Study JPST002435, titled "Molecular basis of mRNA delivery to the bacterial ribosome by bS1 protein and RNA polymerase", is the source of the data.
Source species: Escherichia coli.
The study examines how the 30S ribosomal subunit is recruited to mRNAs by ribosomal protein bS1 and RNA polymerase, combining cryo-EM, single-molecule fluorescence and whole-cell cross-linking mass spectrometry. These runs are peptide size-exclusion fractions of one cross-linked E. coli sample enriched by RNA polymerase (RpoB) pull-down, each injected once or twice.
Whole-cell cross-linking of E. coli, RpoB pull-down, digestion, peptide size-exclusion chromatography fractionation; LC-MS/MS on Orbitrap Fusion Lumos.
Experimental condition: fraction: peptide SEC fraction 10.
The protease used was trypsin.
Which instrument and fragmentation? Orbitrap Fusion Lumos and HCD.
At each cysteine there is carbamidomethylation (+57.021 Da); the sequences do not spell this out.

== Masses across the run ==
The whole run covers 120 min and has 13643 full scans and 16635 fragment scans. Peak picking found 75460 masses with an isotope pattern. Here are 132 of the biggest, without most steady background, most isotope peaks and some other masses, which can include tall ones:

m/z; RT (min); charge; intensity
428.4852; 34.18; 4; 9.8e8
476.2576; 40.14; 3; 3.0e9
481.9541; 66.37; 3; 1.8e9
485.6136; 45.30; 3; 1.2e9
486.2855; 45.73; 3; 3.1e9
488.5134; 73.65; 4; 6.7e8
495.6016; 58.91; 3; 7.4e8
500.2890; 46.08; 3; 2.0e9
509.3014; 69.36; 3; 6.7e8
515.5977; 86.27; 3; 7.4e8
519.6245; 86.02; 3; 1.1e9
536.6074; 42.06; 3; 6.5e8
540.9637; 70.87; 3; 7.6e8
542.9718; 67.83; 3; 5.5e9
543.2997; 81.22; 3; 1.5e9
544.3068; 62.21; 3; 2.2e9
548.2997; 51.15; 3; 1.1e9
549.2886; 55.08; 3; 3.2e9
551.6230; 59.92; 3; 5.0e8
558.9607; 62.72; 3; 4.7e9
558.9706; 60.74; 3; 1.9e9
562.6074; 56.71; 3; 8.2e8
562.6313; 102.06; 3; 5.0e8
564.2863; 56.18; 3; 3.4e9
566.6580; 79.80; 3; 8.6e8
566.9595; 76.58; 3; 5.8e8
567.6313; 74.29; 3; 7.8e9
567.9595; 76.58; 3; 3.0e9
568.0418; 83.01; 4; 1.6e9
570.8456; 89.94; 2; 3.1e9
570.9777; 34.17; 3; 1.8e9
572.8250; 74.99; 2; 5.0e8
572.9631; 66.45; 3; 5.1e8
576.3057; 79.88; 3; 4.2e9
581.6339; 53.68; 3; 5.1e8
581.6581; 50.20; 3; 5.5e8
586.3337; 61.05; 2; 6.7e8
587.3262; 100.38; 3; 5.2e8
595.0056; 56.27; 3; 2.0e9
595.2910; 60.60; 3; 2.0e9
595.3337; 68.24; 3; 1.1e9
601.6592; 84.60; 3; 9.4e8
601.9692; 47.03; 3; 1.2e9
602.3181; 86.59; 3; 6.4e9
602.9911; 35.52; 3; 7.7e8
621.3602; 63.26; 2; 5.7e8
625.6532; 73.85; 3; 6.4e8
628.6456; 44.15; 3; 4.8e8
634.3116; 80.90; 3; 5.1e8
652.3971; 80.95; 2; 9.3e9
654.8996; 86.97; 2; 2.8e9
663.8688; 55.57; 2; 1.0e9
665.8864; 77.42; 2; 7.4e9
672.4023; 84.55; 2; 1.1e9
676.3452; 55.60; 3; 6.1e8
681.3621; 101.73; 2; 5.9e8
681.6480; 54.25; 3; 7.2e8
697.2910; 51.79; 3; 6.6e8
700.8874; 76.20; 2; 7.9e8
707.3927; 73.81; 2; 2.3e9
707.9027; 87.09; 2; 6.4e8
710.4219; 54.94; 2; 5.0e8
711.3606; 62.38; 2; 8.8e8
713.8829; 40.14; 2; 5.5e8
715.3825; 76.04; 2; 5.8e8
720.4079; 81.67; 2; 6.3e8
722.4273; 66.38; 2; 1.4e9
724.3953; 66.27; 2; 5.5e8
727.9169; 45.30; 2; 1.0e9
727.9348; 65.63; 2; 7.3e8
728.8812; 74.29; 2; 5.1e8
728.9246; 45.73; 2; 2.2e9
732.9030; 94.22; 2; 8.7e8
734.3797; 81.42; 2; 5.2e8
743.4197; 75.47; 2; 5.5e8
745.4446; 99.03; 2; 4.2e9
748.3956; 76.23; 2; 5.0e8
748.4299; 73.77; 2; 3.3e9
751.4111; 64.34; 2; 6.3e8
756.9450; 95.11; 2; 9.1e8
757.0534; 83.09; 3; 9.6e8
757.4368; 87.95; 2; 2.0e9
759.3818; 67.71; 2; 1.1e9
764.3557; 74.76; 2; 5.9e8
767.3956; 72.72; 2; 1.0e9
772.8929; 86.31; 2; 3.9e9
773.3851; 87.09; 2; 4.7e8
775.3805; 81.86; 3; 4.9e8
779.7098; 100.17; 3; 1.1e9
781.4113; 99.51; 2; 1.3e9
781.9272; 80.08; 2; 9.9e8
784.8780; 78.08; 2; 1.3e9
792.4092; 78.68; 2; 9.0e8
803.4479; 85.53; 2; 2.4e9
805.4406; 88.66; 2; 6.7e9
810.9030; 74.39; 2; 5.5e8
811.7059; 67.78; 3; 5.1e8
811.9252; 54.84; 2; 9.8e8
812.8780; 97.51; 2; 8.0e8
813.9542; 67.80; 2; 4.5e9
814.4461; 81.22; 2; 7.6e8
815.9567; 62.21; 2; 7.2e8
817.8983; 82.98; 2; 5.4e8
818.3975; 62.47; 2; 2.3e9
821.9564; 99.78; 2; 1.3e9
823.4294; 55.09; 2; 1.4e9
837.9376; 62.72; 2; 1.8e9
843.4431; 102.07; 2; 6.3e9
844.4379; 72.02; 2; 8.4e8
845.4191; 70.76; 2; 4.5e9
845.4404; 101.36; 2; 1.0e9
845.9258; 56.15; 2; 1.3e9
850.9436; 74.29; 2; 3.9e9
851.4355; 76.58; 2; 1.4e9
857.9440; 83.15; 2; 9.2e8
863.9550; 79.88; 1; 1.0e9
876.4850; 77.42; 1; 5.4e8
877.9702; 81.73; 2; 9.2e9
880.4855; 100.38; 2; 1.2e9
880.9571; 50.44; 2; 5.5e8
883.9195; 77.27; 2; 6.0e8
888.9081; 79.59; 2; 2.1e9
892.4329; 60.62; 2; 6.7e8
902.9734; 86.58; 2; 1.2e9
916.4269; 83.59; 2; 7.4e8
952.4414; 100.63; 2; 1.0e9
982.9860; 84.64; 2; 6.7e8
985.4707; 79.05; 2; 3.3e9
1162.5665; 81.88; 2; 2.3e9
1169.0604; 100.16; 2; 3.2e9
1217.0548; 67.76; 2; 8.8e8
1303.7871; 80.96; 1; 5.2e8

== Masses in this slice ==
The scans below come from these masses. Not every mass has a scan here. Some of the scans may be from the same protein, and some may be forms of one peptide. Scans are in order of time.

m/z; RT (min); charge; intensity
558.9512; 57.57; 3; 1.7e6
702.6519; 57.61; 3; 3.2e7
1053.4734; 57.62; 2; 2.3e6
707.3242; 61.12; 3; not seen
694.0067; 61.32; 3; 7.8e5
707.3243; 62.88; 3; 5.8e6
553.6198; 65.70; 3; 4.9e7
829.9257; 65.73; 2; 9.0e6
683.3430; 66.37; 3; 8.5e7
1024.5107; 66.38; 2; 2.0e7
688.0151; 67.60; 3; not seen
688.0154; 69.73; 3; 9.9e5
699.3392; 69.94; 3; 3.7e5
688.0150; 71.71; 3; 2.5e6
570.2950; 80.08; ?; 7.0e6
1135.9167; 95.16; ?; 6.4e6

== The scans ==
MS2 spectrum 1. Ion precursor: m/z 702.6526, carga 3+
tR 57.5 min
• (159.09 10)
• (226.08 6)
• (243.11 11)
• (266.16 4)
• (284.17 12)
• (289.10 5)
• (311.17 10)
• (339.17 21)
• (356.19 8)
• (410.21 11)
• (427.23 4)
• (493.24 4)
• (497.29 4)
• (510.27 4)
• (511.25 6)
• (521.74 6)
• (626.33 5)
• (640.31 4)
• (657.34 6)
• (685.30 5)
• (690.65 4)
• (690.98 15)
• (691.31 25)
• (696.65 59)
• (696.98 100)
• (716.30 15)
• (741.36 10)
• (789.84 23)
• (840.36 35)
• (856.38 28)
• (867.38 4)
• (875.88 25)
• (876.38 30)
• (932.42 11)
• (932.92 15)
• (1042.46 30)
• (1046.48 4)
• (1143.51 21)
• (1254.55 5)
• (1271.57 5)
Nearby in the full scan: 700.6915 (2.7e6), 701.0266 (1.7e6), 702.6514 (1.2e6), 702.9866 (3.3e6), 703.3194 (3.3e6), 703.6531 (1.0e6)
Annotation: 284.17 [y2], 497.29 [y4], 626.33 [y5], 741.36 [y6], 856.38 [y7], 1042.46 [y8], 521.74 [y8(2+)], 1143.51 [y9], 1271.57 [y10], 716.30 [y11(2+)], 789.84 [y12(2+)], 840.36 [y13(2+)], 875.88 [y14(2+)], 932.42 [y15(2+)], 243.11 [b2], 356.19 [b3], 427.23 [b4], 266.16 [y2-18], 1254.55 [y10-17], 867.38 [y14-17(2+)], 226.08 [b2-17], 339.17 [b3-17], 410.21 [b4-17], 510.27 [b5-18], 511.25 [b5-17], 657.34 [b6-18], 1046.48 [b9-18], 696.65 [precursor-18(3+)], 696.98 [precursor-17(3+)], 289.10 [internal CQ], 159.09 [W immonium], 876.38 [y14(2+) 13C], 932.92 [y15(2+) 13C]
Assignment: QNLATFCQTWDDENVHK, very high, 99%
Source protein: Glutamate decarboxylase beta (gadB, P69911) (or a close relative)

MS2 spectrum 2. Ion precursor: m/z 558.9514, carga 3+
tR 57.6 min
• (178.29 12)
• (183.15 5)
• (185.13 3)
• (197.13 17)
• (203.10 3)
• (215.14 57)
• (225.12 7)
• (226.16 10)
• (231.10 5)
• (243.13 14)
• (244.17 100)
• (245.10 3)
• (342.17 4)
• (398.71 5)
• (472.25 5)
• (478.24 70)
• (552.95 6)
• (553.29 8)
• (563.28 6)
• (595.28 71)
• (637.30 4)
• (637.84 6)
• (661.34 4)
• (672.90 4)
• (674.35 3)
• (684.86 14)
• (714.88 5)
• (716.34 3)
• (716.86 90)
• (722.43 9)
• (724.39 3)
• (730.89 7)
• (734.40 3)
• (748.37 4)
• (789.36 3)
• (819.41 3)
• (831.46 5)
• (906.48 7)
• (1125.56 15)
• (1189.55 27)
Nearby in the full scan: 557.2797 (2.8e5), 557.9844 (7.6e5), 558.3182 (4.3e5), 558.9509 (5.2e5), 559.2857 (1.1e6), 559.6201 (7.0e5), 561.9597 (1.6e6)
Annotation: 244.17 [y2], 637.30 [y5], 716.86 [y12(2+)], 478.24 [y12(3+)], 243.13 [b2], 716.34 [b12(2+)], 226.16 [y2-18], 342.17 [y3-17], 684.86 [y12-64(2+)], 225.12 [b2-18], 215.14 [a2], 552.95 [precursor-18(3+)], 245.10 [internal PM(ox)], 553.29 [precursor-18(3+) 13C]
Assignment: EIPM(ox)RPGQLFMDPK, low, 45% / EIPMRPGQLFM(ox)DPK, very low, 15%
Source protein: Glutamate decarboxylase beta (gadB, P69911) (or a close relative), if the peptide is right

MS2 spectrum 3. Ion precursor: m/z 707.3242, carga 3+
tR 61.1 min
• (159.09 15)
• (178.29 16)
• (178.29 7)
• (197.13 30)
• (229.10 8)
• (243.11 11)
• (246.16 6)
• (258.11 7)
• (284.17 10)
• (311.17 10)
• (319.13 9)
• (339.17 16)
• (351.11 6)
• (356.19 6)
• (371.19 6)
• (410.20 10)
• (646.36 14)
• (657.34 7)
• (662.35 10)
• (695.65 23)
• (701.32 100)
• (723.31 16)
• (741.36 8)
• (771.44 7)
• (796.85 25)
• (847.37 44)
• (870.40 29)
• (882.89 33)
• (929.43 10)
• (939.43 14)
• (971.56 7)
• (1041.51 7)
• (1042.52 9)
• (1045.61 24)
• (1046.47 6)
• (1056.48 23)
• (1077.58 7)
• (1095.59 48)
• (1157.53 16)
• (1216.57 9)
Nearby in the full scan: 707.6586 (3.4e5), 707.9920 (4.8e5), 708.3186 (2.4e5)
Annotation: -
Assignment: not identified

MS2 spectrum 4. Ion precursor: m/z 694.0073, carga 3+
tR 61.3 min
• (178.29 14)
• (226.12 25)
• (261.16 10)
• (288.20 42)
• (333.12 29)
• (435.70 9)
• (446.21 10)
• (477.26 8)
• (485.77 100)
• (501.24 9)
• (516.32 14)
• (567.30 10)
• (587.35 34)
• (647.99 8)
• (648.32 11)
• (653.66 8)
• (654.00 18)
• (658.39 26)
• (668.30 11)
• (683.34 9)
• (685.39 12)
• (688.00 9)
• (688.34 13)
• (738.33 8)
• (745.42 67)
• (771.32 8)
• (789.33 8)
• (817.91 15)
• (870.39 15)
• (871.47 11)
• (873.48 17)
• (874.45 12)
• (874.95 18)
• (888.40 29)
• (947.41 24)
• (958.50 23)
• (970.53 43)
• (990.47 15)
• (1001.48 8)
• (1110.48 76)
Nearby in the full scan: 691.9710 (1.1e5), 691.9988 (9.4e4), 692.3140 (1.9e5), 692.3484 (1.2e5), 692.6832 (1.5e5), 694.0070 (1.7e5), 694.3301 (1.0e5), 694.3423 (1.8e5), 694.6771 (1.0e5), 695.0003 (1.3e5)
Annotation: 288.20 [y2], 516.32 [y4], 587.35 [y5], 658.39 [y6], 745.42 [y7], 873.48 [y8], 970.53 [y9], 485.77 [y9(2+)], 567.30 [y10(2+)], 817.91 [y14(2+)], 874.45 [y15(2+)], 333.12 [b2], 446.21 [b3], 947.41 [b7], 1110.48 [b8], 668.30 [b10(2+)], 477.26 [y9-17(2+)], 738.33 [b12-18(2+)], 888.40 [b15-17(2+)], 688.00 [precursor-18(3+)], 688.34 [precursor-17(3+)], 226.12 [internal PQ], 874.95 [y15(2+) 13C]
Assignment: NW(diox)IDKEEYPQSAAIDLR, high, 90%
Source protein: Glutamate decarboxylase beta (gadB, P69911) (or a close relative)

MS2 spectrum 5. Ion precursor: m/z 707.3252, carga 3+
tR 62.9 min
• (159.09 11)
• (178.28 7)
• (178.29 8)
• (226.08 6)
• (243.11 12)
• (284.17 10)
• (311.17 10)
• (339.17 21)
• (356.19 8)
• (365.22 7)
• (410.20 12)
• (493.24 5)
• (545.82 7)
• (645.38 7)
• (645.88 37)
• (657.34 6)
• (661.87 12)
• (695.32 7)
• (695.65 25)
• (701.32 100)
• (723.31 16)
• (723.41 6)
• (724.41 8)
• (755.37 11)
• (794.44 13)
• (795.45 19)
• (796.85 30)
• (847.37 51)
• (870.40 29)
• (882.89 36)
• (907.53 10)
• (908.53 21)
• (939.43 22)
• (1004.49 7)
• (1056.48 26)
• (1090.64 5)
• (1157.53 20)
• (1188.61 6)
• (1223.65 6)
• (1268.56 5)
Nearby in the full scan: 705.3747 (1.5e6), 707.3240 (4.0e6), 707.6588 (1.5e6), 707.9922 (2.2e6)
Against scan 1, the neutral mass is about 14.02 Da heavier. Shared peaks include scan 1's b2, b3 and y2. Moved by the same mass, divided by the ion's charge: that scan's y6 to 755.37, y7 to 870.40, y8 to 1056.48, y9 to 1157.53, y11(2+) to 723.31.
Annotation: 284.17 [y2], 755.37 [y6], 870.40 [y7], 1056.48 [y8], 1157.53 [y9], 723.31 [y11(2+)], 796.85 [y12(2+)], 847.37 [y13(2+)], 882.89 [y14(2+)], 939.43 [y15(2+)], 243.11 [b2], 356.19 [b3], 1268.56 [y10-17], 226.08 [b2-17], 339.17 [b3-17], 410.20 [b4-17], 657.34 [b6-18], 701.32 [precursor-18(3+)], 159.09 [W immonium]
Assignment: QNLATFCQTWDDE(me)NVHK, low, 60% / QNLATFCQTWDD(me)ENVHK, very low, 25%
Source protein: Glutamate decarboxylase beta (gadB, P69911) (or a close relative)

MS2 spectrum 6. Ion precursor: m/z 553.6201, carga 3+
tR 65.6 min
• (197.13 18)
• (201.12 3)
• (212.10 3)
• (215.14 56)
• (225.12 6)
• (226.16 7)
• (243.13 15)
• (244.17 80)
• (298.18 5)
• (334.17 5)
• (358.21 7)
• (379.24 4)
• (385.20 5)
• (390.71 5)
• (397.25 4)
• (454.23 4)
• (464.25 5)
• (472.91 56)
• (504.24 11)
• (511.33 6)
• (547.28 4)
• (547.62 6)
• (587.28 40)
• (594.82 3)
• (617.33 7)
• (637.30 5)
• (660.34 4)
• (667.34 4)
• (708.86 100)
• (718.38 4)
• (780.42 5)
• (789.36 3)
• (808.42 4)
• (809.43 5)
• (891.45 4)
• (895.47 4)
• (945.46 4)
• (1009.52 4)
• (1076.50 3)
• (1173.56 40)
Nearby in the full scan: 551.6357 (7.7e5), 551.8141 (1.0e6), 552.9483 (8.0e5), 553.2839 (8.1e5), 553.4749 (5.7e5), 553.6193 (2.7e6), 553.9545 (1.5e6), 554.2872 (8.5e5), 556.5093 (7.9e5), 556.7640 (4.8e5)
Annotation: 244.17 [y2], 637.30 [y5], 594.82 [y10(2+)], 660.34 [y11(2+)], 708.86 [y12(2+)], 472.91 [y12(3+)], 243.13 [b2], 226.16 [y2-18], 225.12 [b2-18], 891.45 [b8-18], 215.14 [a2], 547.62 [precursor-18(3+)], 385.20 [internal PMR], 667.34 [internal PMRPGQ]
Assignment: EIPMRPGQLFMDPK, high, 90%
Source protein: Glutamate decarboxylase beta (gadB, P69911) (or a close relative)
Probable second peptide in the scan: TIHEVLDMTIEEAR, 3+, precursor 552.95. Ions: 504.24 [y4], 617.33 [y5], 718.38 [y6], 808.42 [b7]

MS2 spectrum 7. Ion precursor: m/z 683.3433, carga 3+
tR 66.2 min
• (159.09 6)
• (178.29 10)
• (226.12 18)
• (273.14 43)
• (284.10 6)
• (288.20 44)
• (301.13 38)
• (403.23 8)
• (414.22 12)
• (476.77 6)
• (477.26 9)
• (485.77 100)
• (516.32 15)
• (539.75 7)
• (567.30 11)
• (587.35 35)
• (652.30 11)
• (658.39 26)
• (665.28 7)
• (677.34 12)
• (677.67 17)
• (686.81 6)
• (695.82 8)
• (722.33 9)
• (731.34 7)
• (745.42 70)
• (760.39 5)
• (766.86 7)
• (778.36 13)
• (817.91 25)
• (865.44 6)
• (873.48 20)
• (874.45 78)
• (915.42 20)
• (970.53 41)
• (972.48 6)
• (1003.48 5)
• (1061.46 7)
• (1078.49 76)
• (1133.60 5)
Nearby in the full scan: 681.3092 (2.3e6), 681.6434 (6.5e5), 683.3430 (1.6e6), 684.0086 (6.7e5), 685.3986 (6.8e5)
Against scan 4, the neutral mass is about 31.99 Da lighter. The peaks in common include scan 4's y6, y7, y8, y9, y9(2+), y10(2+), y14(2+) and y15(2+). Shifted by that mass, divided by the ion's charge: scan 4's b2 to 301.13, b3 to 414.22, b7 to 915.42, b8 to 1078.49, b10(2+) to 652.30.
Annotation: 288.20 [y2], 403.23 [y3], 516.32 [y4], 587.35 [y5], 658.39 [y6], 745.42 [y7], 873.48 [y8], 970.53 [y9], 485.77 [y9(2+)], 1133.60 [y10], 567.30 [y10(2+)], 760.39 [y13(2+)], 817.91 [y14(2+)], 874.45 [y15(2+)], 301.13 [b2], 414.22 [b3], 915.42 [b7], 1078.49 [b8], 539.75 [b8(2+)], 652.30 [b10(2+)], 695.82 [b11(2+)], 731.34 [b12(2+)], 766.86 [b13(2+)], 476.77 [y9-18(2+)], 477.26 [y9-17(2+)], 865.44 [y15-18(2+)], 284.10 [b2-17], 1061.46 [b8-17], 686.81 [b11-18(2+)], 722.33 [b12-18(2+)], 273.14 [a2], 677.34 [precursor-18(3+)], 677.67 [precursor-17(3+)], 226.12 [internal PQ], 159.09 [W immonium]
Assignment: NWIDKEEYPQSAAIDLR, very high, 99%
Source protein: Glutamate decarboxylase beta (gadB, P69911) (or a close relative)

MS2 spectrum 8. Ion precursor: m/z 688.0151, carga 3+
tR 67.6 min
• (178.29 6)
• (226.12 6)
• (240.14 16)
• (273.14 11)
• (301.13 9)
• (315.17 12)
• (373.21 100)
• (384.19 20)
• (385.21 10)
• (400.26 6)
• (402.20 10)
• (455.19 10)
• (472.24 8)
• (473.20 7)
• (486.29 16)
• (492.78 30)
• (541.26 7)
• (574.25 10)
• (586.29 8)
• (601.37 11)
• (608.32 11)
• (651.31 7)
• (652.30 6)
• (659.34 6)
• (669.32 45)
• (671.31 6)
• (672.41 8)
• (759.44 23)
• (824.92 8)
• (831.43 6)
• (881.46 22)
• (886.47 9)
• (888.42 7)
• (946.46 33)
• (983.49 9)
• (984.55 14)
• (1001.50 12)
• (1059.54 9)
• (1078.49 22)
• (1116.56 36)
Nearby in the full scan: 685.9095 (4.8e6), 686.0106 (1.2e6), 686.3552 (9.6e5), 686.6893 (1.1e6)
Annotation: -
Assignment: unknown

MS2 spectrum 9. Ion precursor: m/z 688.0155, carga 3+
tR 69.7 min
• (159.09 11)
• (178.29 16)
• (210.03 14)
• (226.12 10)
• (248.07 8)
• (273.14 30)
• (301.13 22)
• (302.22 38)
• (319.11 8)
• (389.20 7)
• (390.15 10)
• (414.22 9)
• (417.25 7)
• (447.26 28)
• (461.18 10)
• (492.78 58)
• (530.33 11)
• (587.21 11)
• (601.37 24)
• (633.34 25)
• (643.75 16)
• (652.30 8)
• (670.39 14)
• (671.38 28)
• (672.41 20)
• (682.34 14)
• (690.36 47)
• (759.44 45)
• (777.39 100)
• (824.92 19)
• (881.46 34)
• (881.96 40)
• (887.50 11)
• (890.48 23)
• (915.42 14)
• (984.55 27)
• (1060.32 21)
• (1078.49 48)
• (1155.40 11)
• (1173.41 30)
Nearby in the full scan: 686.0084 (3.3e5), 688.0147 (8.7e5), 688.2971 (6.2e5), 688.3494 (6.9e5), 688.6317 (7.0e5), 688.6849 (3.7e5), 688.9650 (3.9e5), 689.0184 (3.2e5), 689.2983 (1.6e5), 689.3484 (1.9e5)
Relative to scan 7, this peptide measures about 14.02 Da heavier. The peaks in common include that scan's b2, b3, b7, b8 and b10(2+). Shifted by that mass: that scan's y2 to 302.22, y3 to 417.25, y4 to 530.33, y5 to 601.37, y6 to 672.41.
Annotation: 302.22 [y2], 417.25 [y3], 530.33 [y4], 601.37 [y5], 672.41 [y6], 759.44 [y7], 887.50 [y8], 984.55 [y9], 492.78 [y9(2+)], 824.92 [y14(2+)], 881.46 [y15(2+)], 301.13 [b2], 414.22 [b3], 915.42 [b7], 1078.49 [b8], 652.30 [b10(2+)], 273.14 [a2], 682.34 [precursor-17(3+)], 226.12 [internal PQ], 159.09 [W immonium], 881.96 [y15(2+) 13C]
Assignment: NWIDKEEYPQSAAIDLR(me), high, 85%
Source protein: Glutamate decarboxylase beta (gadB, P69911) (or a close relative)

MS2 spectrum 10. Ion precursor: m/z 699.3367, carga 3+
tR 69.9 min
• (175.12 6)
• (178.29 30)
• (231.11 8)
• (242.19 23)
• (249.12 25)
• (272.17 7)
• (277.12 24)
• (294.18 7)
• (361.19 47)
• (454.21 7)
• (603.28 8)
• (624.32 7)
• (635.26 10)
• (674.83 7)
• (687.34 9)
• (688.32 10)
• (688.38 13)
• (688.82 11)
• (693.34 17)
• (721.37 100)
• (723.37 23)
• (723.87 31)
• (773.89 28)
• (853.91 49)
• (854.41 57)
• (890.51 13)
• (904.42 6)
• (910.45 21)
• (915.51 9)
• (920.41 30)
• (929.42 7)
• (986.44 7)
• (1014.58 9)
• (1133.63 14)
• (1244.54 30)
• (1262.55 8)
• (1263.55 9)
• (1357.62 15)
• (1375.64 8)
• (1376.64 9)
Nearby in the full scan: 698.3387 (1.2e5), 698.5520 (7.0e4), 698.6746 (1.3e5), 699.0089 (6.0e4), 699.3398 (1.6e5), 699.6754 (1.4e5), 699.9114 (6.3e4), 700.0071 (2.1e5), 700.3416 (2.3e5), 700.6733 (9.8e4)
Annotation: 294.18 [y2], 454.21 [y3], 624.32 [y5], 721.37 [y6], 361.19 [y6(2+)], 723.37 [y13(2+)], 773.89 [y14(2+)], 853.91 [y15(2+)], 910.45 [y16(2+)], 277.12 [b2], 1262.55 [b11], 1375.64 [b12], 688.32 [b12(2+)], 1244.54 [b11-18], 1357.62 [b12-18], 249.12 [a2], 693.34 [precursor-18(3+)], 688.82 [b12(2+) 13C], 723.87 [y13(2+) 13C], 854.41 [y15(2+) 13C], 1263.55 [b11 13C], 1376.64 [b12 13C]
Assignment: EFICTGRPDEGIPAVCFK, very high, 99%
Source protein: Glutamate decarboxylase beta (gadB, P69911) (or a close relative)

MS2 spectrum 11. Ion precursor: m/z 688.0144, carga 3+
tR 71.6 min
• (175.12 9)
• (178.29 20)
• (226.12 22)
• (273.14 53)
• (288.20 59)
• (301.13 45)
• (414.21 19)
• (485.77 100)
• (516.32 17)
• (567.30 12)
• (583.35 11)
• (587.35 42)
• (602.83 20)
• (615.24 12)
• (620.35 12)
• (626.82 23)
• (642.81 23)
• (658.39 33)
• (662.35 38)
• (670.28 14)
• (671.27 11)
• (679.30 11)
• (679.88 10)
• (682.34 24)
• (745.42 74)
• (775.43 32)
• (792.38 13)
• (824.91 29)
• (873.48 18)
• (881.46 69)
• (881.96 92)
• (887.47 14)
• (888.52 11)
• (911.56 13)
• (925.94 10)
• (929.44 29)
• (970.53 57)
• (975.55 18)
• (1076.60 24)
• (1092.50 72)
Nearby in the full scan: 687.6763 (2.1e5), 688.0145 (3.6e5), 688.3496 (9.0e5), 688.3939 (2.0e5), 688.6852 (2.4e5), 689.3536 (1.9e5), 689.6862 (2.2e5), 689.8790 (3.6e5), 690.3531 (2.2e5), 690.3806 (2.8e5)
Annotation: 175.12 [y1], 288.20 [y2], 516.32 [y4], 587.35 [y5], 658.39 [y6], 745.42 [y7], 873.48 [y8], 970.53 [y9], 485.77 [y9(2+)], 567.30 [y10(2+)], 824.91 [y14(2+)], 881.46 [y15(2+)], 301.13 [b2], 414.21 [b3], 929.44 [b7], 1092.50 [b8], 273.14 [a2], 682.34 [precursor-17(3+)], 226.12 [internal PQ], 881.96 [y15(2+) 13C]
Assignment: NWIDKEE(me)YPQSAAIDLR, very low, 35% / NWIDKE(me)EYPQSAAIDLR, very low, 35% / NWID(me)KEEYPQSAAIDLR, very low, 15%
Source protein: Glutamate decarboxylase beta (gadB, P69911) (or a close relative)

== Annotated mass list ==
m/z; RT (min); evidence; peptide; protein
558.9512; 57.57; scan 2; EIPM(ox)RPGQLFMDPK (only a guess); gadB (or a close relative), if the peptide is right
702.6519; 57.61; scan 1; QNLATFCQTWDDENVHK; gadB (or a close relative)
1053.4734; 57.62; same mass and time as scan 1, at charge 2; QNLATFCQTWDDENVHK; gadB (or a close relative)
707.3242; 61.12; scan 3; no label; -
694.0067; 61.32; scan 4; NW(diox)IDKEEYPQSAAIDLR; gadB (or a close relative)
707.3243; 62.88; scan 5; QNLATFCQTWDDE(me)NVHK (site uncertain); gadB (or a close relative)
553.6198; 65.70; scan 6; EIPMRPGQLFMDPK; gadB (or a close relative)
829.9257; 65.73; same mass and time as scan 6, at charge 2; EIPMRPGQLFMDPK; gadB (or a close relative)
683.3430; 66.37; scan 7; NWIDKEEYPQSAAIDLR; gadB (or a close relative)
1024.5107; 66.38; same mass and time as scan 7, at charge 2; NWIDKEEYPQSAAIDLR; gadB (or a close relative)
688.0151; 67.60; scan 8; no label; -
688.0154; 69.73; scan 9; NWIDKEEYPQSAAIDLR(me); gadB (or a close relative)
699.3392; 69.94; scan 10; EFICTGRPDEGIPAVCFK; gadB (or a close relative)
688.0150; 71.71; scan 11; NWIDKEE(me)YPQSAAIDLR (site uncertain); gadB (or a close relative)
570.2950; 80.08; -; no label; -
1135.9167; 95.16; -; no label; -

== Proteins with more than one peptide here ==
- Scans 1, 4, 5, 6, 7, 9, 10 and 11: 4 peptides of Glutamate decarboxylase beta (gadB, P69911). These scans cover residues 58-74, 83-99, 179-192 and 364-381 of its 466 residues. Each could also come from a close relative. Scan 2 may belong here too.